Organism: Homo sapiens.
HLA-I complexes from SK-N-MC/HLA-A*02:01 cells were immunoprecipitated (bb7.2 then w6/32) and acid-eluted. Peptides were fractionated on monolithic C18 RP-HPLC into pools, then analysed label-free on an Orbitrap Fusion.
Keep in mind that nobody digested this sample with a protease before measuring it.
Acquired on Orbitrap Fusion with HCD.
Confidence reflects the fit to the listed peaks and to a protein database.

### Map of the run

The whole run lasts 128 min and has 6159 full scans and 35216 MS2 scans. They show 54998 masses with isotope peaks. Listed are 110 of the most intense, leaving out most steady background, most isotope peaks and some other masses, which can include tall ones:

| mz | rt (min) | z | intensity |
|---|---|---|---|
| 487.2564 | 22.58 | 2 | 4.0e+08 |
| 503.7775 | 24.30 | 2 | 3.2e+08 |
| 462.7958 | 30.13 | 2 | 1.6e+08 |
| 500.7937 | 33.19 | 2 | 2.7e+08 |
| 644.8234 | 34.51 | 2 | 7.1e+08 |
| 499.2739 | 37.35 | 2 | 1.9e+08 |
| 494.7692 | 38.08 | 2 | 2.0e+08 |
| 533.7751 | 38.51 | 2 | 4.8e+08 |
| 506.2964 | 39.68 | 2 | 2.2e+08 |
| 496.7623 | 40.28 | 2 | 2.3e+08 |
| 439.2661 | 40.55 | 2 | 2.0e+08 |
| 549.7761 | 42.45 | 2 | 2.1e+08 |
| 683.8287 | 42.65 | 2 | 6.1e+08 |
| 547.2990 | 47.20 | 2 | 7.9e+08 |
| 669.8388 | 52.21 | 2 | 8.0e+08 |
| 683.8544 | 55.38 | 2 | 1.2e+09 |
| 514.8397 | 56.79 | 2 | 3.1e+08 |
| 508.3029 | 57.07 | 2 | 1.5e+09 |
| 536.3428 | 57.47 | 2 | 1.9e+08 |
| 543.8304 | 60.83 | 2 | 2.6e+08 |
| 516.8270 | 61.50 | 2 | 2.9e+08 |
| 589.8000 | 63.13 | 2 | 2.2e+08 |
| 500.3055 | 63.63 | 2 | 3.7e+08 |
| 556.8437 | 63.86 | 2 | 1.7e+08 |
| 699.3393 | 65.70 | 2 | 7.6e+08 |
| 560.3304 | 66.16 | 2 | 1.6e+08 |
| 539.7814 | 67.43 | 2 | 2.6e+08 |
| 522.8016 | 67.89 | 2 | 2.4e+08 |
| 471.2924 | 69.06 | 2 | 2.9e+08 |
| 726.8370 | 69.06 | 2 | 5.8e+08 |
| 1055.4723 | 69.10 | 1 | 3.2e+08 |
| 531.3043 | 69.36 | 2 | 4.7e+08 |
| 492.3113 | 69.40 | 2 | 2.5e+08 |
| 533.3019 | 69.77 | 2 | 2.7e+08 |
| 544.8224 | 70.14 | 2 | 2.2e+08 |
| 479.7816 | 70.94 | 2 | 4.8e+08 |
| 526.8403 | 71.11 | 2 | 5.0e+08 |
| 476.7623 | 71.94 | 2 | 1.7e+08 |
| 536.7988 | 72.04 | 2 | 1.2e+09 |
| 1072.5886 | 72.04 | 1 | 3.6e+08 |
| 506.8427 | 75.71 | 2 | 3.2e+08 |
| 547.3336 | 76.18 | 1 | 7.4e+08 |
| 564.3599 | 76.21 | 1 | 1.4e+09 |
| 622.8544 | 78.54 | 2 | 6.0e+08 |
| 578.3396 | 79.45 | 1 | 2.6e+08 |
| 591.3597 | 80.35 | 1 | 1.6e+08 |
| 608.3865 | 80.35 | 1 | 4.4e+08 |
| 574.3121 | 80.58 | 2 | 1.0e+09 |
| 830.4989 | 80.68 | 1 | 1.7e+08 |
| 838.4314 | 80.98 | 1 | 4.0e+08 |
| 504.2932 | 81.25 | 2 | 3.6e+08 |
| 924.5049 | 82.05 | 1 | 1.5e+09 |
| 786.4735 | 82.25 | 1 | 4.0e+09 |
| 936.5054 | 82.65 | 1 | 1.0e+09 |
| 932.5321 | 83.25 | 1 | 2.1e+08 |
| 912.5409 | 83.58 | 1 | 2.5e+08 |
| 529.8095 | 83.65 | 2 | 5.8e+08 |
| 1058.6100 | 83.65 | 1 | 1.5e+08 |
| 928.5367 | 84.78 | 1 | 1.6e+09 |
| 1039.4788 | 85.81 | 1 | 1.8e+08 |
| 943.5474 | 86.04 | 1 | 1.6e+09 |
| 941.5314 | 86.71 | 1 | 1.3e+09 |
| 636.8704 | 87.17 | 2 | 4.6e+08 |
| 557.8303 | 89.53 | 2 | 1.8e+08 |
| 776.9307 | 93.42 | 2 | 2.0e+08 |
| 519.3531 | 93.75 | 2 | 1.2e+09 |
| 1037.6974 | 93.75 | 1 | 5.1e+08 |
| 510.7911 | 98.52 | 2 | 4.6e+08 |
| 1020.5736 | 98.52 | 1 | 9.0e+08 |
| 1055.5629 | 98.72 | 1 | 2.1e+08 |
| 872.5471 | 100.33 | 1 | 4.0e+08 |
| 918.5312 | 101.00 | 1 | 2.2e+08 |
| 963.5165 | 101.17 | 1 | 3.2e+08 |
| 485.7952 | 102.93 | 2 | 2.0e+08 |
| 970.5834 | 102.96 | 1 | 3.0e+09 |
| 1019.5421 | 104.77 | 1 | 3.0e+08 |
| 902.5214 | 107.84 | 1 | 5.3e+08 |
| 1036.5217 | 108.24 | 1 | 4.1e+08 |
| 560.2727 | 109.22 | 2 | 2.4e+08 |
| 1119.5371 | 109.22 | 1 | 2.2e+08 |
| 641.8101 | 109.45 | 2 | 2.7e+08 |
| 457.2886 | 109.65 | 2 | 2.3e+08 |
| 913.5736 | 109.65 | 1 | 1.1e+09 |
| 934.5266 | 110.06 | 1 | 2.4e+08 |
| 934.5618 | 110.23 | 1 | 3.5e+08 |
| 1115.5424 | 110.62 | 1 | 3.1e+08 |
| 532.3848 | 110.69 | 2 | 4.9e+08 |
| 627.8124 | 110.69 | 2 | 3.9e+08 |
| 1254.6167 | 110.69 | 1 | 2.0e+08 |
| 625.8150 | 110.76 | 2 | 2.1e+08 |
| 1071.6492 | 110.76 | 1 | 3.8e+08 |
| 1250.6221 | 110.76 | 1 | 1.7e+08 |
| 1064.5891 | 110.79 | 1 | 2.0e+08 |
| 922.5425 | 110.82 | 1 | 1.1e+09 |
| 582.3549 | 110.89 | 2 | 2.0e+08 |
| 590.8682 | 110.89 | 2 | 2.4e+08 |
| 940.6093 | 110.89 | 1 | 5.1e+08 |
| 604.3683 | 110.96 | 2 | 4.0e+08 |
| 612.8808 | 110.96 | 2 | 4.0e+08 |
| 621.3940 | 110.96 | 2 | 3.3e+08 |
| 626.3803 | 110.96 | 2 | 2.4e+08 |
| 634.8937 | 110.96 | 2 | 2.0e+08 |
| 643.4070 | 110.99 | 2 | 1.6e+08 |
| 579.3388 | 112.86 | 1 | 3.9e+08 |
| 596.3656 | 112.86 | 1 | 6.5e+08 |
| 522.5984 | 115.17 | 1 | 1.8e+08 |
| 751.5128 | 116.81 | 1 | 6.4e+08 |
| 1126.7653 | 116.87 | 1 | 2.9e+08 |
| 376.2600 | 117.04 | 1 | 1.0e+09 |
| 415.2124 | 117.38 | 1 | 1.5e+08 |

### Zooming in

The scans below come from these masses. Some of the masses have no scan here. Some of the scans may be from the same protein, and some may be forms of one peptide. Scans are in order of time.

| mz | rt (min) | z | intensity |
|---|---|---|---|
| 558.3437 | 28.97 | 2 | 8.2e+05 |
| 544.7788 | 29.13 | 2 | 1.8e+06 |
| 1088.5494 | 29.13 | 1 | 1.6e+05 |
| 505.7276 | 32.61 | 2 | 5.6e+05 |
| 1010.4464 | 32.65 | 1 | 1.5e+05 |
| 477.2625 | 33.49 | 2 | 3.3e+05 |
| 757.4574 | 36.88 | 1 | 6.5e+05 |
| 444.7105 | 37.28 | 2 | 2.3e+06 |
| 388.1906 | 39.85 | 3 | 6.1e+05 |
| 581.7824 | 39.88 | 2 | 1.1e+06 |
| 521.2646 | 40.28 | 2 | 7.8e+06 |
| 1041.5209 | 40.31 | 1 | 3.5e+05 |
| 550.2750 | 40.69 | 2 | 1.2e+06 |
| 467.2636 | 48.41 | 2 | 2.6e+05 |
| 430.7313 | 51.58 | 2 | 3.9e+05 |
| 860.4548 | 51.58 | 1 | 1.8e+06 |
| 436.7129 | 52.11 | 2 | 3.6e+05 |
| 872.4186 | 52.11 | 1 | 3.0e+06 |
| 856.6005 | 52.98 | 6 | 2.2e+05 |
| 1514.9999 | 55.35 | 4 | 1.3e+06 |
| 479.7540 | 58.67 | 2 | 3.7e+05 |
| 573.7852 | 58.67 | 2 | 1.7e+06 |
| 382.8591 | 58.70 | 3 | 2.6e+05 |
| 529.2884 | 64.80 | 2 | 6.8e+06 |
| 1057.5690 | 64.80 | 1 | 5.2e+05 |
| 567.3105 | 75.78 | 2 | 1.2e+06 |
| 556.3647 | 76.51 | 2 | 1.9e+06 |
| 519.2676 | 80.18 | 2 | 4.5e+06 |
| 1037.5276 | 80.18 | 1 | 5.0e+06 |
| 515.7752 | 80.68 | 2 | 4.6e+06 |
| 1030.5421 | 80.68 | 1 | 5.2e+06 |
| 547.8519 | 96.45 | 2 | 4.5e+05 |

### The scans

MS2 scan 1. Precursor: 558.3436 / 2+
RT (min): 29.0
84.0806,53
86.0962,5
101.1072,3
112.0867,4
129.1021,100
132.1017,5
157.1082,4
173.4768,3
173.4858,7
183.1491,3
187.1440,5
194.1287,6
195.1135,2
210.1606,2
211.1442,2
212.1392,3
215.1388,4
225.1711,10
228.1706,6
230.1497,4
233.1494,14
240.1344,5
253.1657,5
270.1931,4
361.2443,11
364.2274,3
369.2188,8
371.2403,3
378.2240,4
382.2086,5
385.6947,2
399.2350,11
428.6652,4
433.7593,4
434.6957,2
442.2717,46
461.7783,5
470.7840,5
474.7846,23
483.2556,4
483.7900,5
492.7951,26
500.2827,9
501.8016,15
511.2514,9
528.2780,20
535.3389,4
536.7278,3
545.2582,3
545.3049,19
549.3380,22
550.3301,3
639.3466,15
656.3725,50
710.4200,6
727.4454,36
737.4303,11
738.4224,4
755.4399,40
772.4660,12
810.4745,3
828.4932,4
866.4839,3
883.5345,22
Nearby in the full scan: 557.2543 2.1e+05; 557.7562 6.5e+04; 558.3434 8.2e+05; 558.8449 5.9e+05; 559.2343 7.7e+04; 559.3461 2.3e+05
Peak annotations: 132.1017 is y1 +L | 233.1494 is y2 +T | 361.2443 is y3 +K | 270.1931 is b2 +RL | 399.2350 is b3 +E | 528.2780 is b4 +E | 656.3725 is b5 +K | 755.4399 is b6 +V | 378.2240 is b6++ | 883.5345 is b7 +K | 442.2717 is b7++ | 492.7951 is b8++ +T | 215.1388 is y2-H2O | 253.1657 is b2-NH3 | 382.2086 is b3-NH3 | 511.2514 is b4-NH3 | 639.3466 is b5-NH3 | 737.4303 is b6-H2O | 369.2188 is b6-H2O++ | 433.7593 is b7-NH3++ | 483.7900 is b8-H2O++ | 371.2403 is a3 | 500.2827 is a4 | 727.4454 is a6 | 549.3380 is parent-H2O++ | 212.1392 is KT-H2O internal | 228.1706 is KV internal | 230.1497 is KT internal | 84.0806 is imm K-NH3 | 86.0962 is imm L/I | 101.1072 is imm K | 112.0867 is imm R-NH3
Putative peptide: RLEEKVKTL, probability 0.99

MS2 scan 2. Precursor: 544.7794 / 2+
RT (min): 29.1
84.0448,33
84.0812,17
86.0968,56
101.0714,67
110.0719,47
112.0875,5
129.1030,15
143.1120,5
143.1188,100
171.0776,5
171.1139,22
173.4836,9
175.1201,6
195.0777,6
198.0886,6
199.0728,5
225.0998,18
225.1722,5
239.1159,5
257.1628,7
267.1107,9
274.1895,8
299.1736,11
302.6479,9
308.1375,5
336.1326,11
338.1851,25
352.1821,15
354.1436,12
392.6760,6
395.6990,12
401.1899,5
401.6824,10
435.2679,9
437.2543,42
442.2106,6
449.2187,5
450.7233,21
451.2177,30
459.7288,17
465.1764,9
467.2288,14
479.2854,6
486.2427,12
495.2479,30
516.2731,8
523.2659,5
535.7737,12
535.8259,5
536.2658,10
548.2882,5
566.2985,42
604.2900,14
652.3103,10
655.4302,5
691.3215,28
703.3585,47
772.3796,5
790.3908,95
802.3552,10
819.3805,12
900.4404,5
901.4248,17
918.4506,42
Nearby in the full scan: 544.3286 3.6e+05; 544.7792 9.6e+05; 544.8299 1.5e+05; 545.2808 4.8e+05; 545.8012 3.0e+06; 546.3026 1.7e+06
Peak annotations: 274.1895 is y2 +RV | 437.2543 is y3 +Y | 566.2985 is y4 +E | 703.3585 is y5 +H | 352.1821 is y5++ | 790.3908 is y6 +S | 395.6990 is y6++ | 918.4506 is y7 +Q | 459.7288 is y7++ | 516.2731 is y8++ +L | 171.1139 is b2 +GL | 299.1736 is b3 +Q | 523.2659 is b5 +SH | 652.3103 is b6 +E | 486.2427 is b8++ +YR | 257.1628 is y2-NH3 | 548.2882 is y4-H2O | 772.3796 is y6-H2O | 900.4404 is y7-H2O | 901.4248 is y7-NH3 | 450.7233 is y7-H2O++ | 451.2177 is y7-NH3++ | 143.1188 is a2 | 535.7737 is parent-H2O++ | 536.2658 is parent-NH3++ | 225.0998 is SH internal | 239.1159 is HE-CO internal | 267.1107 is HE internal | 336.1326 is SHE-H2O internal | 354.1436 is SHE internal | 449.2187 is EYR internal | 84.0448 is imm E-H2O | 86.0968 is imm L/I | 101.0714 is imm Q | 110.0719 is imm H | 112.0875 is imm R-NH3
Putative peptide: GLQSHEYRV, probability 0.99

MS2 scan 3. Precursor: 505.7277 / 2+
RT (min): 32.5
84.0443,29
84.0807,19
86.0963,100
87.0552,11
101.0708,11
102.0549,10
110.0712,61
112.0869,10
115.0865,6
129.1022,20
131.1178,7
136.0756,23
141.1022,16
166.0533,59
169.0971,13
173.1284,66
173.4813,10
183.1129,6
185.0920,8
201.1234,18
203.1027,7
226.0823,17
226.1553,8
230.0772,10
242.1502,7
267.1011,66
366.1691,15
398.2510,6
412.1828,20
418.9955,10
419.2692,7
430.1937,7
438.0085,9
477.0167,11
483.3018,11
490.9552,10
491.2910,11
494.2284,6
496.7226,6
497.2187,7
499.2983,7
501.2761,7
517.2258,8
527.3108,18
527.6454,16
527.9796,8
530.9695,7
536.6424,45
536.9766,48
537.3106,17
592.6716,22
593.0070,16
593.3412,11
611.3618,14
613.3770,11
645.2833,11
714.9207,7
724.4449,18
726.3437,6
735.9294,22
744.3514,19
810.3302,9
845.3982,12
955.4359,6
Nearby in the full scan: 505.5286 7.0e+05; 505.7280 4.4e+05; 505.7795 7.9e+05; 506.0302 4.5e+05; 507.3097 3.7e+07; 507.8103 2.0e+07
Peak annotations: 166.0533 is y1 +M(ox) | 267.1011 is y2 +T | 366.1691 is y3 +V | 494.2284 is y4 +Q | 810.3302 is y7 +NDS | 201.1234 is b2 +SL | 430.1937 is b4 +ND | 517.2258 is b5 +S | 645.2833 is b6 +Q | 744.3514 is b7 +V | 845.3982 is b8 +T | 102.0549 is y1-CH4SO | 203.1027 is y2-CH4SO | 183.1129 is b2-H2O | 412.1828 is b4-H2O | 726.3437 is b7-H2O | 173.1284 is a2 | 496.7226 is parent-H2O++ | 497.2187 is parent-NH3++ | 84.0443 is imm Q-NH3 | 86.0963 is imm L/I | 87.0552 is imm N | 101.0708 is imm Q
Putative peptide: SLNDSQVTM(ox), probability 0.99

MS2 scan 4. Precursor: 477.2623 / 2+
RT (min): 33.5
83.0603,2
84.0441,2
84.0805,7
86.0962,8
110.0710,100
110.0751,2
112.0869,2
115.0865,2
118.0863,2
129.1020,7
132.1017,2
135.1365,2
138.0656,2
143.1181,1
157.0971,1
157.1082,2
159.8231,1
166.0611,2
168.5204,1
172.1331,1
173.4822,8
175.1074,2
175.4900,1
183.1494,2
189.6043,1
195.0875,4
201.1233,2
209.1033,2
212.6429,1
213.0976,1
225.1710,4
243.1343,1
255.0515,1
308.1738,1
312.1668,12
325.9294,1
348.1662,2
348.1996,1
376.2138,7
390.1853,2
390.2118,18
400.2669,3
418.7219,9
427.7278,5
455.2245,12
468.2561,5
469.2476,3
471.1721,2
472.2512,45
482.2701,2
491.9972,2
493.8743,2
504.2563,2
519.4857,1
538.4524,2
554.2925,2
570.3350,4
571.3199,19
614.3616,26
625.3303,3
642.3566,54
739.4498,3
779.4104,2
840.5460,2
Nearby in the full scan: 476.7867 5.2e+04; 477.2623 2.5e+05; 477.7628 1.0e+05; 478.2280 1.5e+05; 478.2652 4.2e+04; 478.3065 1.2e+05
Peak annotations: 118.0863 is y1 +V | 175.1074 is y2 +G | 312.1668 is y3 +H | 482.2701 is y5 +VA | 472.2512 is b4 | 571.3199 is b5 +V | 642.3566 is b6 +A | 779.4104 is b7 +H | 390.2118 is b7++ | 418.7219 is b8++ +G | 157.0971 is y2-H2O | 455.2245 is b4-NH3 | 554.2925 is b5-NH3 | 625.3303 is b6-NH3 | 614.3616 is a6 | 468.2561 is parent-H2O++ | 195.0875 is HG internal | 201.1233 is LS internal | 209.1033 is AH internal | 308.1738 is VAH internal | 86.0962 is imm L/I | 110.0710 is imm H | 112.0869 is imm R-NH3
Putative peptide: RLSDVAHGV, probability 0.99

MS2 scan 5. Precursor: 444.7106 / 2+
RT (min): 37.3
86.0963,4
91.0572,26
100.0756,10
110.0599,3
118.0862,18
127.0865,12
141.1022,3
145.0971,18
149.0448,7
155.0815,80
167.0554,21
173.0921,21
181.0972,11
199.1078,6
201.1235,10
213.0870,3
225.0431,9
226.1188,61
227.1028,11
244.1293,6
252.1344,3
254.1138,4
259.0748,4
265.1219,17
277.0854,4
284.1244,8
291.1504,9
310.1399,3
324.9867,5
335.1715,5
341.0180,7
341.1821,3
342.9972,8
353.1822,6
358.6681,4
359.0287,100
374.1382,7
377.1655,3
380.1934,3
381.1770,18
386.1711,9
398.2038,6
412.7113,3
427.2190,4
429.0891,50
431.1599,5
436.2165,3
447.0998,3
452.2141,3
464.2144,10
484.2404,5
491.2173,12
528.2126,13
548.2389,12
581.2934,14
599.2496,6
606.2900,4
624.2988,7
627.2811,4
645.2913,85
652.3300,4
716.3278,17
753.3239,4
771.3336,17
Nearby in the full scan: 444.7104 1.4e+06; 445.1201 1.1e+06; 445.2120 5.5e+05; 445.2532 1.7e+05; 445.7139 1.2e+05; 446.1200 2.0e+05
Peak annotations: 118.0862 is y1 +V | 265.1219 is y2 +M(ox) | 491.2173 is y4 +PE | 548.2389 is y5 +G | 645.2913 is y6 +P | 716.3278 is y7 +A | 173.0921 is b2 +AT | 244.1293 is b3 +A | 341.1821 is b4 +P | 398.2038 is b5 +G | 624.2988 is b7 +PE | 771.3336 is b8 +M(ox) | 100.0756 is y1-H2O | 201.1235 is y2-CH4SO | 427.2190 is y4-CH4SO | 484.2404 is y5-CH4SO | 581.2934 is y6-CH4SO | 627.2811 is y6-H2O | 652.3300 is y7-CH4SO | 155.0815 is b2-H2O | 226.1188 is b3-H2O | 380.1934 is b5-H2O | 606.2900 is b7-H2O | 753.3239 is b8-H2O | 145.0971 is a2 | 412.7113 is parent-CH4SO++ | 199.1078 is PE-CO internal | 227.1028 is PE internal | 252.1344 is PGP internal | 259.0748 is EM(ox)-H2O internal | 277.0854 is EM(ox) internal | 284.1244 is GPE internal | 374.1382 is PEM(ox) internal | 381.1770 is PGPE internal | 431.1599 is GPEM(ox) internal | 528.2126 is PGPEM(ox) internal
Putative peptide: ATAPGPEM(ox)V, probability 0.99

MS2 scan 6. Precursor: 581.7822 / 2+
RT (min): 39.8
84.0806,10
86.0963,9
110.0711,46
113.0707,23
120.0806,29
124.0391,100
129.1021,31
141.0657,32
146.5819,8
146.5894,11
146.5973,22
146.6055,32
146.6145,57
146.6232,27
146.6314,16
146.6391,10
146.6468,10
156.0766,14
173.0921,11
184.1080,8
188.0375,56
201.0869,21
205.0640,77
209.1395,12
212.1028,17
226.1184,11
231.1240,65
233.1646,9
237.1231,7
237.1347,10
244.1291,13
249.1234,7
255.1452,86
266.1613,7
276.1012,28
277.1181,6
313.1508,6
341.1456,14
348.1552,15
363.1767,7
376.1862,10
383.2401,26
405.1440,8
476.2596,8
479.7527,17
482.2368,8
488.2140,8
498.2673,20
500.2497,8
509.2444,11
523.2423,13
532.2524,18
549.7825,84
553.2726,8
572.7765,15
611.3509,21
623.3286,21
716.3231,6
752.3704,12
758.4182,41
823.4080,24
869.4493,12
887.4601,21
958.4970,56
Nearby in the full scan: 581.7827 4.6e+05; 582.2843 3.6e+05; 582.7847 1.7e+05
Peak annotations: 255.1452 is y2 +HV | 383.2401 is y3 +K | 498.2673 is y4 +D | 611.3509 is y5 +L | 758.4182 is y6 +F | 887.4601 is y7 +E | 958.4970 is y8 +A | 479.7527 is y8++ | 553.2726 is y9++ +M(ox) | 205.0640 is b2 +GM(ox) | 276.1012 is b3 +A | 405.1440 is b4 +E | 523.2423 is b9++ | 237.1347 is y2-H2O | 869.4493 is y7-H2O | 141.0657 is b2-CH4SO | 212.1028 is b3-CH4SO | 341.1456 is b4-CH4SO | 488.2140 is b5-CH4SO | 716.3231 is b7-CH4SO | 549.7825 is parent-CH4SO++ | 572.7765 is parent-H2O++ | 348.1552 is AEF internal | 376.1862 is FLD internal | 84.0806 is imm K-NH3 | 86.0963 is imm L/I | 110.0711 is imm H | 120.0806 is imm F
Putative peptide: GM(ox)AEFLDKHV, probability 0.99

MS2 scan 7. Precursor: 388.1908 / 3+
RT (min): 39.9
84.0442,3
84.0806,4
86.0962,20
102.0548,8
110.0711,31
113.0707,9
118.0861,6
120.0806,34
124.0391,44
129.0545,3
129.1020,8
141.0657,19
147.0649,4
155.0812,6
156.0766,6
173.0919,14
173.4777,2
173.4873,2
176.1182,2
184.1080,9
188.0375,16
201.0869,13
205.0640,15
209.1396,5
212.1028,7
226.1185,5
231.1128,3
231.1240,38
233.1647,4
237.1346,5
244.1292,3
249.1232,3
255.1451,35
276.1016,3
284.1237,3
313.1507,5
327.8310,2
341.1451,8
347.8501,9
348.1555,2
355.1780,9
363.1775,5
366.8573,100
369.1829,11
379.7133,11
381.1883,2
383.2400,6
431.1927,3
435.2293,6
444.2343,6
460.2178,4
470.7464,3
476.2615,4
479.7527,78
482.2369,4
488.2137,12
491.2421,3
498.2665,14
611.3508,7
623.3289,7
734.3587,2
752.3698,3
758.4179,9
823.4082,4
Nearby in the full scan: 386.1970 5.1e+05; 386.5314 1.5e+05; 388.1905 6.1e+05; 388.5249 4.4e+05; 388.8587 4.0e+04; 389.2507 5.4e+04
Same neutral mass as scan 6, in a different charge state and at about the same time. Shared peaks include scan 6's b2, b3, y2, y3, y4, y5, y6 and y8++.
Peak annotations: 118.0861 is y1 +V | 255.1451 is y2 +H | 383.2400 is y3 +K | 498.2665 is y4 +D | 611.3508 is y5 +L | 758.4179 is y6 +F | 379.7133 is y6++ | 444.2343 is y7++ +E | 479.7527 is y8++ +A | 369.1829 is y9+++ +M(ox) | 205.0640 is b2 +GM(ox) | 276.1016 is b3 +A | 237.1346 is y2-H2O | 435.2293 is y7-H2O++ | 470.7464 is y8-H2O++ | 141.0657 is b2-CH4SO | 212.1028 is b3-CH4SO | 341.1451 is b4-CH4SO | 488.2137 is b5-CH4SO | 366.8573 is parent-CH4SO+++ | 348.1555 is AEF internal | 381.1883 is DKH internal | 84.0442 is imm E-H2O | 84.0806 is imm K-NH3 | 86.0962 is imm L/I | 102.0548 is imm E | 110.0711 is imm H | 120.0806 is imm F
Putative peptide: GM(ox)AEFLDKHV, probability 0.99

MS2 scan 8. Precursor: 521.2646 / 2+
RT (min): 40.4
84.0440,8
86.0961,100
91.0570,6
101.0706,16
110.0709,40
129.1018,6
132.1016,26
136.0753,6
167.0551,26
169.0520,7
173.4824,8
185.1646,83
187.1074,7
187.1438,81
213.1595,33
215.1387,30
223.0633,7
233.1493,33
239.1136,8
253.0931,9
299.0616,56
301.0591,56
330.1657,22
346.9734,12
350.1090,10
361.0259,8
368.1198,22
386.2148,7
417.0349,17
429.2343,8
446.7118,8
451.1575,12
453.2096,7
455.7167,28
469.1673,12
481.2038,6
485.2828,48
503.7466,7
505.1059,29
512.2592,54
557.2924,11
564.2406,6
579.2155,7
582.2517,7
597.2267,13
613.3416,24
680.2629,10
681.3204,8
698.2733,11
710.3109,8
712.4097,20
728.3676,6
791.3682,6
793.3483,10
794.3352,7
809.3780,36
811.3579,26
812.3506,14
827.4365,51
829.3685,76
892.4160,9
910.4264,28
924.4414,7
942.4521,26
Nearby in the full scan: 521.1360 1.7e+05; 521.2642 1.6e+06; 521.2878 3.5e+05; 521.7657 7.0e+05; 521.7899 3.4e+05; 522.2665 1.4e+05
Peak annotations: 132.1016 is y1 +L | 233.1493 is y2 +T | 829.3685 is y7 | 942.4521 is y8 +L | 213.1595 is b2 +VL | 681.3204 is b6 | 809.3780 is b7 +Q | 910.4264 is b8 +T | 455.7167 is b8++ | 215.1387 is y2-H2O | 811.3579 is y7-H2O | 924.4414 is y8-H2O | 791.3682 is b7-H2O | 892.4160 is b8-H2O | 446.7118 is b8-H2O++ | 185.1646 is a2 | 512.2592 is parent-H2O++ | 239.1136 is HT internal | 253.0931 is DH internal | 368.1198 is DDH internal | 469.1673 is DDHT internal | 481.2038 is LDDH internal | 84.0440 is imm Q-NH3 | 86.0961 is imm L/I | 101.0706 is imm Q | 110.0709 is imm H
Putative peptide: VLDDHTQTL, probability 0.99
Further peaks fit a co-eluting peptide: TLDVQPNRV, 2+, precursor 521.29. Ions: 330.1657 is b3 | 429.2343 is b4 | 485.2828 is y4 | 557.2924 is b5 | 613.3416 is y5 | 712.4097 is y6 | 827.4365 is y7

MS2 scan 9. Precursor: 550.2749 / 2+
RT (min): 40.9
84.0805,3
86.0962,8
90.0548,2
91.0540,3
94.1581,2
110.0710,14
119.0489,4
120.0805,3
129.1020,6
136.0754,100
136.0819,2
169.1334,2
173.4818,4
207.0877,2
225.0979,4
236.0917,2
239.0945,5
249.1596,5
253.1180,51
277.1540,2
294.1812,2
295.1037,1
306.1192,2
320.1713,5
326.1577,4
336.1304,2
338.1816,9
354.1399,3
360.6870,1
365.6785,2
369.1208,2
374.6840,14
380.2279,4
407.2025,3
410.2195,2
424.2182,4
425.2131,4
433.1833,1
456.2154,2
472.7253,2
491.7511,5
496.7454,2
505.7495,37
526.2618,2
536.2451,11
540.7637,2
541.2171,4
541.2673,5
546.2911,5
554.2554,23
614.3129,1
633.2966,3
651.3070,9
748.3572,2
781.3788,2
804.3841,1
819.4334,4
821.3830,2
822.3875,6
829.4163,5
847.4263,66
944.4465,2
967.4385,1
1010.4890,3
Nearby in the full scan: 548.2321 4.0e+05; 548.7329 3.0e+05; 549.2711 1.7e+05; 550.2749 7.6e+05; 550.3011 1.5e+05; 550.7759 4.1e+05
Peak annotations: 90.0548 is y1 +A | 253.1180 is y2 +Y | 546.2911 is y5 +PPV | 338.1816 is b3 +SLH | 425.2131 is b4 +S | 554.2554 is b5 +E | 651.3070 is b6 +P | 326.1577 is b6++ | 748.3572 is b7 +P | 374.6840 is b7++ | 847.4263 is b8 +V | 424.2182 is b8++ | 1010.4890 is b9 +Y | 505.7495 is b9++ | 320.1713 is b3-H2O | 407.2025 is b4-H2O | 536.2451 is b5-H2O | 633.2966 is b6-H2O | 365.6785 is b7-H2O++ | 829.4163 is b8-H2O | 496.7454 is b9-H2O++ | 526.2618 is a5 | 819.4334 is a8 | 541.2673 is parent-H2O++ | 207.0877 is HS-H2O internal | 225.0979 is HS internal | 294.1812 is PPV internal | 336.1304 is HSE-H2O internal | 354.1399 is HSE internal | 86.0962 is imm L/I | 110.0710 is imm H | 136.0754 is imm Y
Putative peptide: SLHSEPPVYA, probability 0.95

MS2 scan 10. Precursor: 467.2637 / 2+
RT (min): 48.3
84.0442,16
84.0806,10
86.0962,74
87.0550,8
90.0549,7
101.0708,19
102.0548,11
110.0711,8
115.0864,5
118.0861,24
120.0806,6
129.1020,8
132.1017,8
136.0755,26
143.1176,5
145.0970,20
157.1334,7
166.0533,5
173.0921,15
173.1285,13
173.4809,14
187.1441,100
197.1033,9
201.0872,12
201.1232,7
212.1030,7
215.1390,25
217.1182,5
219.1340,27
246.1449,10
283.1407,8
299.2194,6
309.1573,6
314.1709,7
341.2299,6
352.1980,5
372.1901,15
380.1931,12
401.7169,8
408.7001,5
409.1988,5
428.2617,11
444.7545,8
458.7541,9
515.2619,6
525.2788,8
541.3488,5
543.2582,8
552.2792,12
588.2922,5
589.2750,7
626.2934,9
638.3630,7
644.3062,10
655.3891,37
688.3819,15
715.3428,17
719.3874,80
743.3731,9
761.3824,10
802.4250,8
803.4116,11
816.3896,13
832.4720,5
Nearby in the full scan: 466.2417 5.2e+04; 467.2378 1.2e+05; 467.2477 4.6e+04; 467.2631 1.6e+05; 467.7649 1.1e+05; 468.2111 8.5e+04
Peak annotations: 132.1017 is y1 +L | 246.1449 is y2 +N | 719.3874 is y6 | 832.4720 is y7 +L | 215.1390 is b2 +TL | 428.2617 is b4 +GR | 541.3488 is b5 +I | 688.3819 is b6 +M(ox) | 802.4250 is b7 +N | 401.7169 is b7++ | 655.3891 is y6-CH4SO | 187.1441 is a2 | 458.7541 is parent-NH3++ | 86.0962 is imm L/I | 87.0550 is imm N
Putative peptide: TLGRIM(ox)NL, probability 0.99

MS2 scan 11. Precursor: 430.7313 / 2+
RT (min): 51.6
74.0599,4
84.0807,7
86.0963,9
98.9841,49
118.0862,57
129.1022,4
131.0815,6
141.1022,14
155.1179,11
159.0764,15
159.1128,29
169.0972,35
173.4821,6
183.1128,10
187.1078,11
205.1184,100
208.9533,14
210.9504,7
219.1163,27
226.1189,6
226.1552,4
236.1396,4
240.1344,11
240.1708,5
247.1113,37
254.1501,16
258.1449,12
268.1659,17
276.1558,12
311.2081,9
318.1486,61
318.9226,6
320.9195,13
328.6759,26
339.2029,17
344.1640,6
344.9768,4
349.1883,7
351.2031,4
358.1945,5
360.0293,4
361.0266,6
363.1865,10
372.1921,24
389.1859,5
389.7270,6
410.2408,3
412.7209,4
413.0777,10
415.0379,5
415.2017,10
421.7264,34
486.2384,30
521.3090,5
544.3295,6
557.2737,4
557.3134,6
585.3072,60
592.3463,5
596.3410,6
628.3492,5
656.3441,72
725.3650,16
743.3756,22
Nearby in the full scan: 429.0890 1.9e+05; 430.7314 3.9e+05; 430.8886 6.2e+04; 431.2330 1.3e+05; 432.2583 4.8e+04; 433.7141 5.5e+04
Peak annotations: 118.0862 is y1 +V | 205.1184 is y2 +S | 276.1558 is y3 +A | 247.1113 is b2 +M(ox)V | 318.1486 is b3 +A | 415.2017 is b4 +P | 486.2384 is b5 +A | 585.3072 is b6 +V | 656.3441 is b7 +A | 743.3756 is b8 +S | 187.1078 is y2-H2O | 258.1449 is y3-H2O | 596.3410 is y7-H2O | 183.1128 is b2-CH4SO | 254.1501 is b3-CH4SO | 351.2031 is b4-CH4SO | 521.3090 is b6-CH4SO | 592.3463 is b7-CH4SO | 725.3650 is b8-H2O | 219.1163 is a2 | 557.3134 is a6 | 628.3492 is a7 | 421.7264 is parent-H2O++ | 131.0815 is AS-CO internal | 141.1022 is AP-CO internal | 159.0764 is AS internal | 169.0972 is AP internal | 240.1344 is APA internal | 268.1659 is VAP internal | 339.2029 is VAPA internal
Putative peptide: M(ox)VAPAVASV, probability 0.99

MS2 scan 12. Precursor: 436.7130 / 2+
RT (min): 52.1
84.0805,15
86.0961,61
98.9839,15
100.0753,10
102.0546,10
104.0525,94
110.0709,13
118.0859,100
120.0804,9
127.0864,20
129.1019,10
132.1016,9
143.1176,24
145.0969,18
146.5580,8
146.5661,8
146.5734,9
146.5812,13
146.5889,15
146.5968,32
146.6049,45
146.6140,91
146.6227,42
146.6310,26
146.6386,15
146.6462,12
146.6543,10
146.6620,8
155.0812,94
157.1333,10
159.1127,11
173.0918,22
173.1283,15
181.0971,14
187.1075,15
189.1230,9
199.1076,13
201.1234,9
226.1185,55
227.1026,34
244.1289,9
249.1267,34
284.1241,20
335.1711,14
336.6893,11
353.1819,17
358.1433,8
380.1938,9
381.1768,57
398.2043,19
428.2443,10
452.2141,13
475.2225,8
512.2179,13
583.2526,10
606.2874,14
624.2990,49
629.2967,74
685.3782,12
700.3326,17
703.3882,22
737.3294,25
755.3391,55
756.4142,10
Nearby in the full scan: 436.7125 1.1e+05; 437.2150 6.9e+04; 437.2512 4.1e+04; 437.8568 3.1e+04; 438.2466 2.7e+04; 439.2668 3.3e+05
Relative to scan 5, this peptide measures about 16.00 Da lighter. The peaks in common include scan 5's b2, b3, b5, b7 and y1. Moved by the same mass: that scan's b8 to 755.3391, y2 to 249.1267, y4 to 475.2225, y6 to 629.2967, y7 to 700.3326.
Peak annotations: 118.0859 is y1 +V | 249.1267 is y2 +M | 475.2225 is y4 +PE | 629.2967 is y6 +PG | 700.3326 is y7 +A | 173.0918 is b2 +AT | 244.1289 is b3 +A | 398.2043 is b5 +PG | 624.2990 is b7 +PE | 755.3391 is b8 +M | 100.0753 is y1-H2O | 155.0812 is b2-H2O | 226.1185 is b3-H2O | 380.1938 is b5-H2O | 606.2874 is b7-H2O | 737.3294 is b8-H2O | 145.0969 is a2 | 199.1076 is PE-CO internal | 227.1026 is PE internal | 284.1241 is GPE internal | 358.1433 is PEM internal | 381.1768 is PGPE internal | 512.2179 is PGPEM internal | 102.0546 is imm E | 104.0525 is imm M
Putative peptide: ATAPGPEMV, probability 0.99

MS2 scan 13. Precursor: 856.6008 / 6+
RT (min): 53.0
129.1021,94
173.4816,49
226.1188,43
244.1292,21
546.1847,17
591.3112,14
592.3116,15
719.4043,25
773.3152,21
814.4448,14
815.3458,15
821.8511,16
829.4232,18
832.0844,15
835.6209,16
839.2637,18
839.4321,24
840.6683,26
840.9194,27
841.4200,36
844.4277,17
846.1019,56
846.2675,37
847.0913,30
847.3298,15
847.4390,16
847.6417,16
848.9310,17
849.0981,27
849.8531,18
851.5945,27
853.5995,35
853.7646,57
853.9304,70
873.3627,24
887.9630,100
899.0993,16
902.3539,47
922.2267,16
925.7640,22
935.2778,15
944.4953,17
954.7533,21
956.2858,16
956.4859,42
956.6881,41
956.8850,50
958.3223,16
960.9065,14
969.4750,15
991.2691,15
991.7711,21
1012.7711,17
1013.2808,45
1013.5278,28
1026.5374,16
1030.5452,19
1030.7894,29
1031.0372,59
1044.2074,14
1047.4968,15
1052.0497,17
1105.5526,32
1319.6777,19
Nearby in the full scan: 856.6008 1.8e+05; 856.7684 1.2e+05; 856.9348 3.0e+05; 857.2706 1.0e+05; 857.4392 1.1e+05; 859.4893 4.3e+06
Peak annotations: none
Putative peptide: no peptide assigned

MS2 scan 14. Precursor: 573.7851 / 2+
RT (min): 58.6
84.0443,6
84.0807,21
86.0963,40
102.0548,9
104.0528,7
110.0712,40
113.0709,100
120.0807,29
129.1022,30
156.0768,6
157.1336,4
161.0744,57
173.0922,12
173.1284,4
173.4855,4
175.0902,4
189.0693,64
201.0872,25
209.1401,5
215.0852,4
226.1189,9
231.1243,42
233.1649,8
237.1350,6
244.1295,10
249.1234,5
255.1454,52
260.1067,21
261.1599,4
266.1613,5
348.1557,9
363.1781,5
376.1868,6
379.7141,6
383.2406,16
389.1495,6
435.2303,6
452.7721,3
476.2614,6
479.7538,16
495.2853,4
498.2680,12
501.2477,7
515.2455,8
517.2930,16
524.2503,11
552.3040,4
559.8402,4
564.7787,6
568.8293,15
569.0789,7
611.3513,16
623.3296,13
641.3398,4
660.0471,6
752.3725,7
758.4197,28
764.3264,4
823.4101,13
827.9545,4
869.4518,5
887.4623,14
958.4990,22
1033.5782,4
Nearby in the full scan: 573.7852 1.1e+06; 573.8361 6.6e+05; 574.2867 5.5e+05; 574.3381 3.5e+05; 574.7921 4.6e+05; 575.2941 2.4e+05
Relative to scan 6, this peptide measures about 15.99 Da lighter. Recurring here: scan 6's y2, y3, y4, y5, y6, y7, y8 and y8++. Shifted by that mass, divided by the ion's charge: scan 6's b2 to 189.0693, b3 to 260.1067, b4 to 389.1495, b9++ to 515.2455.
Peak annotations: 255.1454 is y2 +HV | 383.2406 is y3 +K | 498.2680 is y4 +D | 611.3513 is y5 +L | 758.4197 is y6 +F | 379.7141 is y6++ | 887.4623 is y7 +E | 958.4990 is y8 +A | 479.7538 is y8++ | 189.0693 is b2 +GM | 260.1067 is b3 +A | 389.1495 is b4 +E | 764.3264 is b7 +FLD | 515.2455 is b9++ +KH | 237.1350 is y2-H2O | 869.4518 is y7-H2O | 435.2303 is y7-H2O++ | 161.0744 is a2 | 564.7787 is parent-H2O++ | 173.0922 is AE-CO internal | 201.0872 is AE internal | 233.1649 is FL-CO internal | 244.1295 is DK internal | 261.1599 is FL internal | 266.1613 is KH internal | 348.1557 is AEF internal | 376.1868 is FLD internal | 84.0443 is imm E-H2O | 84.0807 is imm K-NH3 | 86.0963 is imm L/I | 102.0548 is imm E | 104.0528 is imm M | 110.0712 is imm H | 120.0807 is imm F
Putative peptide: GMAEFLDKHV, probability 0.99

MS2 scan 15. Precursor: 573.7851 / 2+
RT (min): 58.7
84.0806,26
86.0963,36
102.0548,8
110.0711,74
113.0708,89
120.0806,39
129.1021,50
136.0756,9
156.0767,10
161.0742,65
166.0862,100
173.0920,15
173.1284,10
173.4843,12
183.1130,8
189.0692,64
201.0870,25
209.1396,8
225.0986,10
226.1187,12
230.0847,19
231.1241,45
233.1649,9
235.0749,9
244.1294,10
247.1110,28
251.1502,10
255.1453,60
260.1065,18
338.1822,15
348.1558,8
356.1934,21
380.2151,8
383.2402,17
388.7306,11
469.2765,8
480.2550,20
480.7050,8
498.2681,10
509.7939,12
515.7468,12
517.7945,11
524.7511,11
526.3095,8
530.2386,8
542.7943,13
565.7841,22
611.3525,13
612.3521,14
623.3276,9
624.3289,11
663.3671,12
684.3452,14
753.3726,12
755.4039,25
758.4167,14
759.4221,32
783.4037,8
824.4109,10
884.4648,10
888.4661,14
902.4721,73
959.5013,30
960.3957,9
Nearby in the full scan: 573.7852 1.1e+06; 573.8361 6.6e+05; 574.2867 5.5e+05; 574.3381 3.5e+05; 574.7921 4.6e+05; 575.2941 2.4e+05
The same precursor as scan 14 and at about the same time. Shared peaks include that scan's b2, b3, y2, y3, y4, y5 and y6.
Peak annotations: 255.1453 is y2 +HV | 383.2402 is y3 +K | 498.2681 is y4 +D | 611.3525 is y5 +L | 758.4167 is y6 +F | 189.0692 is b2 +GM | 260.1065 is b3 +A | 480.2550 is y4-H2O | 161.0742 is a2 | 348.1558 is AEF internal | 84.0806 is imm K-NH3 | 86.0963 is imm L/I | 102.0548 is imm E | 110.0711 is imm H | 120.0806 is imm F
Putative peptide: GMAEFLDKHV, probability 0.99

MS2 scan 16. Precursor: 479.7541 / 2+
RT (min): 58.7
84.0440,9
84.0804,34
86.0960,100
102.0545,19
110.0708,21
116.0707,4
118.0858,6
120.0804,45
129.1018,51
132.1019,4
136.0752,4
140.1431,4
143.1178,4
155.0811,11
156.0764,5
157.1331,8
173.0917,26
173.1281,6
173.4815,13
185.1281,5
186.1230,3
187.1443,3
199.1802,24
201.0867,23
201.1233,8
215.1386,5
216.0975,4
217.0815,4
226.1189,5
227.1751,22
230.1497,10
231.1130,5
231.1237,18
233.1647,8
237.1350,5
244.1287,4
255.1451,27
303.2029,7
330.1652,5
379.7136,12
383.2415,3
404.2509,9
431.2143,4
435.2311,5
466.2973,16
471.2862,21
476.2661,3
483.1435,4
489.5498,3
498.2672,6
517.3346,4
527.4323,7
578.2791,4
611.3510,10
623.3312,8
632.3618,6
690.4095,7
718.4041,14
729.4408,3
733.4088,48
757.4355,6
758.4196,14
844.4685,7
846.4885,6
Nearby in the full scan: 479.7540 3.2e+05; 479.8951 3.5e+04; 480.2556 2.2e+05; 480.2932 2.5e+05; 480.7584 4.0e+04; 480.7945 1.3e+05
Compared with scan 14, this peptide measures about 188.06 Da lighter. Shared peaks include that scan's y2, y3, y4, y5, y6 and y6++. Shifted by that mass: scan 14's b4 to 201.0867 (b2 here).
Peak annotations: 118.0858 is y1 +V | 255.1451 is y2 +H | 383.2415 is y3 +K | 498.2672 is y4 +D | 611.3510 is y5 +L | 758.4196 is y6 +F | 379.7136 is y6++ | 201.0867 is b2 +AE | 237.1350 is y2-H2O | 435.2311 is y7-H2O++ | 173.0917 is a2 | 84.0440 is imm E-H2O | 84.0804 is imm K-NH3 | 86.0960 is imm L/I | 102.0545 is imm E | 110.0708 is imm H | 120.0804 is imm F
Putative peptide: AEFLDKHV, probability 0.95

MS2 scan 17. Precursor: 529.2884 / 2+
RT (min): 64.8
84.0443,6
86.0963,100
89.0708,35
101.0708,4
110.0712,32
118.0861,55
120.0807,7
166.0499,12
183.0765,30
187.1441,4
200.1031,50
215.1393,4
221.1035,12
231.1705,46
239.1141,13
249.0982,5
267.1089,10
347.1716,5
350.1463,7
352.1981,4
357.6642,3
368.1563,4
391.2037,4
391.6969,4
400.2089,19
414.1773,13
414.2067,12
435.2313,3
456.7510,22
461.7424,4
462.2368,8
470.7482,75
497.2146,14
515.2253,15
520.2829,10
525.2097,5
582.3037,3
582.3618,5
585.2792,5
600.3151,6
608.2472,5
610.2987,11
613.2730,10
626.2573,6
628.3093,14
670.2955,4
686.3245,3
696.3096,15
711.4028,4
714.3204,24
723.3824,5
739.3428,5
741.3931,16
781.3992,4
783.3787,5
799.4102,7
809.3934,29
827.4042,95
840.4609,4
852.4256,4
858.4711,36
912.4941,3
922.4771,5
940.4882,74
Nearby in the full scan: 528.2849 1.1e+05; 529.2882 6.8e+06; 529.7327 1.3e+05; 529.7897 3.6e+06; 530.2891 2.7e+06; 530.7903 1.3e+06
Peak annotations: 118.0861 is y1 +V | 231.1705 is y2 +L | 582.3618 is y5 +HTL | 711.4028 is y6 +E | 858.4711 is y7 +F | 200.1031 is b2 +AQ | 347.1716 is b3 +F | 613.2730 is b5 +EH | 714.3204 is b6 +T | 357.6642 is b6++ | 827.4042 is b7 +L | 414.2067 is b7++ | 940.4882 is b8 +L | 470.7482 is b8++ | 840.4609 is y7-H2O | 183.0765 is b2-NH3 | 696.3096 is b6-H2O | 809.3934 is b7-H2O | 922.4771 is b8-H2O | 461.7424 is b8-H2O++ | 462.2368 is b8-NH3++ | 585.2792 is a5 | 686.3245 is a6 | 799.4102 is a7 | 912.4941 is a8 | 520.2829 is parent-H2O++ | 187.1441 is TL-CO internal | 215.1393 is TL internal | 221.1035 is HT-H2O internal | 239.1141 is HT internal | 249.0982 is EH-H2O internal | 267.1089 is EH internal | 350.1463 is EHT-H2O internal | 352.1981 is HTL internal | 368.1563 is EHT internal | 414.1773 is FEH internal | 515.2253 is FEHT internal | 84.0443 is imm E-H2O | 86.0963 is imm L/I | 101.0708 is imm Q | 110.0712 is imm H | 120.0807 is imm F
Putative peptide: AQFEHTLLV, probability 0.99

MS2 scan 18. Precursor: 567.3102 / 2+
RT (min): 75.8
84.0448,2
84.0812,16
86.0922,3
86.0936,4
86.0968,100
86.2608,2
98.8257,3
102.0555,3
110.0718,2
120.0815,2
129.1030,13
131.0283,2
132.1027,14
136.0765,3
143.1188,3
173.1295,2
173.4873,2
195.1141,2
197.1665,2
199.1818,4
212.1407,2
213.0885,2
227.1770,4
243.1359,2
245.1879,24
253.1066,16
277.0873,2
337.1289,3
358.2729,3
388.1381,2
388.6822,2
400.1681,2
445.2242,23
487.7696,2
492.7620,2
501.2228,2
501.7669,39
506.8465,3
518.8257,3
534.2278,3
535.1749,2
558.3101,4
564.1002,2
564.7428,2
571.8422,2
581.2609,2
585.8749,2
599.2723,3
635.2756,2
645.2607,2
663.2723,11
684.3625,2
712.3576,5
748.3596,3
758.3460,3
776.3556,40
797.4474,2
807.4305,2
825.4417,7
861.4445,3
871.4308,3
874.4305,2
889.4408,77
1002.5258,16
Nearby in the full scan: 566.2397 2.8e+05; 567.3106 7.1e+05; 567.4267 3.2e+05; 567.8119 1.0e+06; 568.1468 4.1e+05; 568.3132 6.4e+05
Peak annotations: 132.1027 is y1 +L | 245.1879 is y2 +L | 358.2729 is y3 +L | 534.2278 is b4 | 663.2723 is b5 +E | 776.3556 is b6 +I | 388.6822 is b6++ | 889.4408 is b7 +L | 445.2242 is b7++ | 1002.5258 is b8 +L | 501.7669 is b8++ | 227.1770 is y2-H2O | 212.1407 is b2-CH4SO | 599.2723 is b5-CH4SO | 645.2607 is b5-H2O | 712.3576 is b6-CH4SO | 758.3460 is b6-H2O | 825.4417 is b7-CH4SO | 871.4308 is b7-H2O | 492.7620 is b8-H2O++ | 635.2756 is a5 | 748.3596 is a6 | 861.4445 is a7 | 558.3101 is parent-H2O++ | 243.1359 is EI internal | 277.0873 is M(ox)E internal | 388.1381 is EEE internal | 501.2228 is EEEI internal | 535.1749 is M(ox)EEE internal | 84.0448 is imm E-H2O | 84.0812 is imm K-NH3 | 86.0968 is imm L/I | 102.0555 is imm E
Putative peptide: KM(ox)EEEILLL, probability 0.99

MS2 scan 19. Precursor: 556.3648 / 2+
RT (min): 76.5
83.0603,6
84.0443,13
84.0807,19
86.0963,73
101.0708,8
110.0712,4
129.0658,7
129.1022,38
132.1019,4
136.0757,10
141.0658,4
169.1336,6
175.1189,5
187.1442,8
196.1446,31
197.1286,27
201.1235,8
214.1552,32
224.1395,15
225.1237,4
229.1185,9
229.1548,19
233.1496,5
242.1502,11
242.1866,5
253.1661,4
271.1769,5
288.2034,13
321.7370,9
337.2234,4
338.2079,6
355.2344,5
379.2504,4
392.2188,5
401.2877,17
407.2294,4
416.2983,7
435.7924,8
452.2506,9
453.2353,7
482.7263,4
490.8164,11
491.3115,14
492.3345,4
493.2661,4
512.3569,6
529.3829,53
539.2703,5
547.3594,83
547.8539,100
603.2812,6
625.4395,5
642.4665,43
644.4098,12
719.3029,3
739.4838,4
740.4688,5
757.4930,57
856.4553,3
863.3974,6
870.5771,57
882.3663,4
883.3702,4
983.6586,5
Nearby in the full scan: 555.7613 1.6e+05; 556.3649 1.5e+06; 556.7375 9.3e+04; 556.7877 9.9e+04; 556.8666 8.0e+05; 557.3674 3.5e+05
Peak annotations: 132.1019 is y1 +L | 288.2034 is y2 +R | 401.2877 is y3 +I | 529.3829 is y4 +K | 642.4665 is y5 +I | 321.7370 is y5++ | 757.4930 is y6 +D | 379.2504 is y6++ | 870.5771 is y7 +L | 435.7924 is y7++ | 983.6586 is y8 +L | 492.3345 is y8++ | 242.1502 is b2 +QL | 355.2344 is b3 +L | 490.8164 is b8++ | 271.1769 is y2-NH3 | 512.3569 is y4-NH3 | 625.4395 is y5-NH3 | 739.4838 is y6-H2O | 740.4688 is y6-NH3 | 224.1395 is b2-H2O | 225.1237 is b2-NH3 | 337.2234 is b3-H2O | 338.2079 is b3-NH3 | 452.2506 is b4-H2O | 453.2353 is b4-NH3 | 101.0708 is a1 | 214.1552 is a2 | 547.3594 is parent-H2O++ | 547.8539 is parent-NH3++ | 201.1235 is LD-CO internal | 229.1185 is LD internal | 242.1866 is IK internal | 84.0443 is imm Q-NH3 | 84.0807 is imm K-NH3 | 86.0963 is imm L/I
Putative peptide: QLLDIKIRL, probability 0.99

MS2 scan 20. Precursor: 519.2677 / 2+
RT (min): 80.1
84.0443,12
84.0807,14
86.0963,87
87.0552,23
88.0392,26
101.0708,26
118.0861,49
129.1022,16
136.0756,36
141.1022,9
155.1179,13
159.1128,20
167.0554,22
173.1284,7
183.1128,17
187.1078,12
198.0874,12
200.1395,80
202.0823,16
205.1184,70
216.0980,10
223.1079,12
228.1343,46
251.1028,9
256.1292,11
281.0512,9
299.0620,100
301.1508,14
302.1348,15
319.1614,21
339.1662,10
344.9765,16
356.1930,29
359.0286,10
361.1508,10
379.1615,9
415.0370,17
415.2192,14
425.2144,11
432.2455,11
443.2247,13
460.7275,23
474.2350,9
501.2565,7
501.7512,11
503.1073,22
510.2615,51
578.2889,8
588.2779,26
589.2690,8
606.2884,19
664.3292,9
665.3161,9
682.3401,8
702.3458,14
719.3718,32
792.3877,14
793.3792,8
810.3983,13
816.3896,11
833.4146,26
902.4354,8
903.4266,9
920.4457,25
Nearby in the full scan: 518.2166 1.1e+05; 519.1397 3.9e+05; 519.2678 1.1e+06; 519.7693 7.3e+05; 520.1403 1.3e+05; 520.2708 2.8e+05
Peak annotations: 118.0861 is y1 +V | 205.1184 is y2 +S | 319.1614 is y3 +N | 432.2455 is y4 +L | 682.3401 is y6 +SY | 810.3983 is y7 +Q | 228.1343 is b2 +NL | 356.1930 is b3 +Q | 443.2247 is b4 +S | 606.2884 is b5 +Y | 719.3718 is b6 +L | 833.4146 is b7 +N | 920.4457 is b8 +S | 187.1078 is y2-H2O | 301.1508 is y3-H2O | 302.1348 is y3-NH3 | 415.2192 is y4-NH3 | 664.3292 is y6-H2O | 665.3161 is y6-NH3 | 792.3877 is y7-H2O | 793.3792 is y7-NH3 | 339.1662 is b3-NH3 | 425.2144 is b4-H2O | 588.2779 is b5-H2O | 702.3458 is b6-NH3 | 816.3896 is b7-NH3 | 902.4354 is b8-H2O | 903.4266 is b8-NH3 | 87.0552 is a1 | 200.1395 is a2 | 578.2889 is a5 | 510.2615 is parent-H2O++ | 198.0874 is QS-H2O internal | 202.0823 is NS internal | 216.0980 is QS internal | 223.1079 is SY-CO internal | 251.1028 is SY internal | 361.1508 is QSY-H2O internal | 379.1615 is QSY internal | 84.0443 is imm Q-NH3 | 86.0963 is imm L/I | 101.0708 is imm Q | 136.0756 is imm Y
Putative peptide: NLQSYLNSV, probability 0.99

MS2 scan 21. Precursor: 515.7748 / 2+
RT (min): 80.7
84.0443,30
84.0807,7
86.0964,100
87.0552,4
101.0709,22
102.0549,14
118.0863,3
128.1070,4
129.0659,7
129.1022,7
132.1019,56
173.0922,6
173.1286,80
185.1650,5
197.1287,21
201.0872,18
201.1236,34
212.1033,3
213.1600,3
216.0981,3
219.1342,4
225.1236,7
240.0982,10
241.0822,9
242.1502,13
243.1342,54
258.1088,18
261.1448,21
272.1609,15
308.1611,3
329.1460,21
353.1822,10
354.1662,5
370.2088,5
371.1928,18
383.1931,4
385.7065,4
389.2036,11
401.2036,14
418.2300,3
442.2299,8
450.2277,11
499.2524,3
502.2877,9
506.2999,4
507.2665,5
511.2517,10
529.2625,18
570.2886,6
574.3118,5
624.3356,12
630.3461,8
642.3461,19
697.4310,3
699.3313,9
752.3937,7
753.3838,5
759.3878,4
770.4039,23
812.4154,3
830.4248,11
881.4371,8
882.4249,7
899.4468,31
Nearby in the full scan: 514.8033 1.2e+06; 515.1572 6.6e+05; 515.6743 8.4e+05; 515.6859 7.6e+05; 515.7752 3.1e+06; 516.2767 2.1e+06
Peak annotations: 132.1019 is y1 +L | 261.1448 is y2 +E | 389.2036 is y3 +Q | 502.2877 is y4 +L | 630.3461 is y5 +Q | 759.3878 is y6 +E | 830.4248 is y7 +A | 201.1236 is b2 +SI | 272.1609 is b3 +A | 401.2036 is b4 +E | 529.2625 is b5 +Q | 642.3461 is b6 +L | 770.4039 is b7 +Q | 899.4468 is b8 +E | 243.1342 is y2-H2O | 371.1928 is y3-H2O | 812.4154 is y7-H2O | 383.1931 is b4-H2O | 511.2517 is b5-H2O | 624.3356 is b6-H2O | 752.3937 is b7-H2O | 753.3838 is b7-NH3 | 881.4371 is b8-H2O | 882.4249 is b8-NH3 | 173.1286 is a2 | 507.2665 is parent-NH3++ | 173.0922 is AE-CO internal | 201.0872 is AE internal | 240.0982 is EQ-H2O internal | 242.1502 is QL internal | 258.1088 is EQ internal | 329.1460 is AEQ internal | 370.2088 is QLQ internal | 442.2299 is IAEQ internal | 499.2524 is EQLQ internal | 84.0443 is imm E-H2O | 86.0964 is imm L/I | 101.0709 is imm Q | 102.0549 is imm E
Putative peptide: SIAEQLQEL, probability 0.99

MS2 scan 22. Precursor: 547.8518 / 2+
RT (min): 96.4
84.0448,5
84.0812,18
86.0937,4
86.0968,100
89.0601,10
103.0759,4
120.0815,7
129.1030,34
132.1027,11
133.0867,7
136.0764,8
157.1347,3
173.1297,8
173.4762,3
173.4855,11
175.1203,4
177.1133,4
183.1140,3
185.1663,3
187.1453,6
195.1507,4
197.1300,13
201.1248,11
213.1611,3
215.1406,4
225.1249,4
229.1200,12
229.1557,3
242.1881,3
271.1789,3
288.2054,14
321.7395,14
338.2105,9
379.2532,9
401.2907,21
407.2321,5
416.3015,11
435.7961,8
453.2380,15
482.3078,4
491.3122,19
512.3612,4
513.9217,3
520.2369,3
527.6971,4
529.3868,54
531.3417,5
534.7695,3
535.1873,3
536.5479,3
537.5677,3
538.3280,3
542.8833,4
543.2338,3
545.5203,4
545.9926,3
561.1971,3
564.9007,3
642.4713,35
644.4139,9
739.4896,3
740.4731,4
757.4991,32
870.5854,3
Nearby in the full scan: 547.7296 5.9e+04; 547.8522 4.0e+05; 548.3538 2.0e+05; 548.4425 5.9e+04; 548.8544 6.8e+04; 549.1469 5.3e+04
Against scan 19, the neutral mass is about 17.03 Da lighter. Shared peaks include scan 19's y3, y4, y5, y5++, y6, y6++, y7 and y7++. Shifted by that mass, divided by the ion's charge: that scan's b2 to 225.1249, b3 to 338.2105, b8++ to 482.3078.
Peak annotations: 132.1027 is y1 +L | 288.2054 is y2 +R | 401.2907 is y3 +I | 529.3868 is y4 +K | 642.4713 is y5 +I | 321.7395 is y5++ | 757.4991 is y6 +D | 379.2532 is y6++ | 870.5854 is y7 +L | 435.7961 is y7++ | 225.1249 is b2 +(pyro)-QL | 338.2105 is b3 +L | 453.2380 is b4 +D | 482.3078 is b8++ | 271.1789 is y2-NH3 | 512.3612 is y4-NH3 | 739.4896 is y6-H2O | 740.4731 is y6-NH3 | 84.0448 is a1 | 197.1300 is a2 | 201.1248 is LD-CO internal | 229.1200 is LD internal | 242.1881 is IK internal | 84.0812 is imm K-NH3 | 86.0968 is imm L/I
Putative peptide: (pyro)-QLLDIKIRL, probability 0.99

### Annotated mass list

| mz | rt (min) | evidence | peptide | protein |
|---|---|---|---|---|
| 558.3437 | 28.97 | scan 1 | RLEEKVKTL | JUN (or a close relative) |
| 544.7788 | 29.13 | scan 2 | GLQSHEYRV | PLXND1 |
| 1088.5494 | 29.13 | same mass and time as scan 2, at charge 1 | GLQSHEYRV | PLXND1 |
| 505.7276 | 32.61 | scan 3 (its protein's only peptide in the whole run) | SLNDSQVTM(ox) | RPGRIP1L (rests on one peptide) |
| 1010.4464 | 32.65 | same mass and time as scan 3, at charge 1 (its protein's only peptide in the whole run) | SLNDSQVTM(ox) | RPGRIP1L (rests on one peptide) |
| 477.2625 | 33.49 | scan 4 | RLSDVAHGV | PLXND1 |
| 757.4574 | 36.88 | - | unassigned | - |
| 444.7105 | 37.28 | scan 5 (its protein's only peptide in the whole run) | ATAPGPEM(ox)V | KMT5A (rests on one peptide) |
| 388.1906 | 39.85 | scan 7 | GM(ox)AEFLDKHV | FDFT1 |
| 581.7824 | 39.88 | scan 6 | GM(ox)AEFLDKHV | FDFT1 |
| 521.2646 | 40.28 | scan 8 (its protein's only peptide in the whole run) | VLDDHTQTL | ASPSCR1 (rests on one peptide) |
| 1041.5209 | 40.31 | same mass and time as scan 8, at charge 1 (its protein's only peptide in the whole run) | VLDDHTQTL | ASPSCR1 (rests on one peptide) |
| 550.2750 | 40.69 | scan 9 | SLHSEPPVYA | JUN |
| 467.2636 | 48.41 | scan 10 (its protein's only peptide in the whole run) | TLGRIM(ox)NL | NUDCD1 (rests on one peptide) |
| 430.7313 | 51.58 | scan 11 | M(ox)VAPAVASV | JUN |
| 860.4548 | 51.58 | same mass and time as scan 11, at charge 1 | M(ox)VAPAVASV | JUN |
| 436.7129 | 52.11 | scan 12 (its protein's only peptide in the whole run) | ATAPGPEMV | KMT5A (rests on one peptide) |
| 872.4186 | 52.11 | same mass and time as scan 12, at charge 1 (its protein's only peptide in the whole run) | ATAPGPEMV | KMT5A (rests on one peptide) |
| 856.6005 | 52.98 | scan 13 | unassigned | - |
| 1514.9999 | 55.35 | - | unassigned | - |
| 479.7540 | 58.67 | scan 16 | AEFLDKHV | FDFT1 |
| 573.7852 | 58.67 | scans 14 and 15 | GMAEFLDKHV | FDFT1 |
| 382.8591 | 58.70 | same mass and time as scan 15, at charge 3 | GMAEFLDKHV | FDFT1 |
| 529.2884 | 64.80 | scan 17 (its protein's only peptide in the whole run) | AQFEHTLLV | METAP1 (rests on one peptide) |
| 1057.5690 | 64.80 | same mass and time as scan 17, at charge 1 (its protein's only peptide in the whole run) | AQFEHTLLV | METAP1 (rests on one peptide) |
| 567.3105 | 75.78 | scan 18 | KM(ox)EEEILLL | MYH10 |
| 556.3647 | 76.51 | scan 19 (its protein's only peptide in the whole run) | QLLDIKIRL | KRT10 (or a close relative), a contaminant (rests on one peptide) |
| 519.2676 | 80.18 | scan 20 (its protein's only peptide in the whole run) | NLQSYLNSV | NUP42 (rests on one peptide) |
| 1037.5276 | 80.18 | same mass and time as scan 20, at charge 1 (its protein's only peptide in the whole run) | NLQSYLNSV | NUP42 (rests on one peptide) |
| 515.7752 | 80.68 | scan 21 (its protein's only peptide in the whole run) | SIAEQLQEL | NPHP4 (rests on one peptide) |
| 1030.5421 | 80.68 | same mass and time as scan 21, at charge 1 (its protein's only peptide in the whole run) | SIAEQLQEL | NPHP4 (rests on one peptide) |
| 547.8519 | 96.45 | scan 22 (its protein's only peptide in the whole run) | (pyro)-QLLDIKIRL | KRT10 (or a close relative), a contaminant (rests on one peptide) |

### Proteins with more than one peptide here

- Scans 1, 9 and 11: 3 peptides of Transcription factor Jun (JUN, P05412). These scans cover residues 142-150, 162-171 and 279-287 of its 331 residues. 1 of the peptides could also come from a close relative.
- Scans 2 and 4: 2 peptides of Plexin-D1 (PLXND1, Q9Y4D7). These scans cover residues 919-927 and 1207-1215 of its 1925 residues.
- Scans 6, 7, 14, 15 and 16: 2 peptides of Squalene synthase (FDFT1, P37268). These scans cover residues 153-162 of its 417 residues.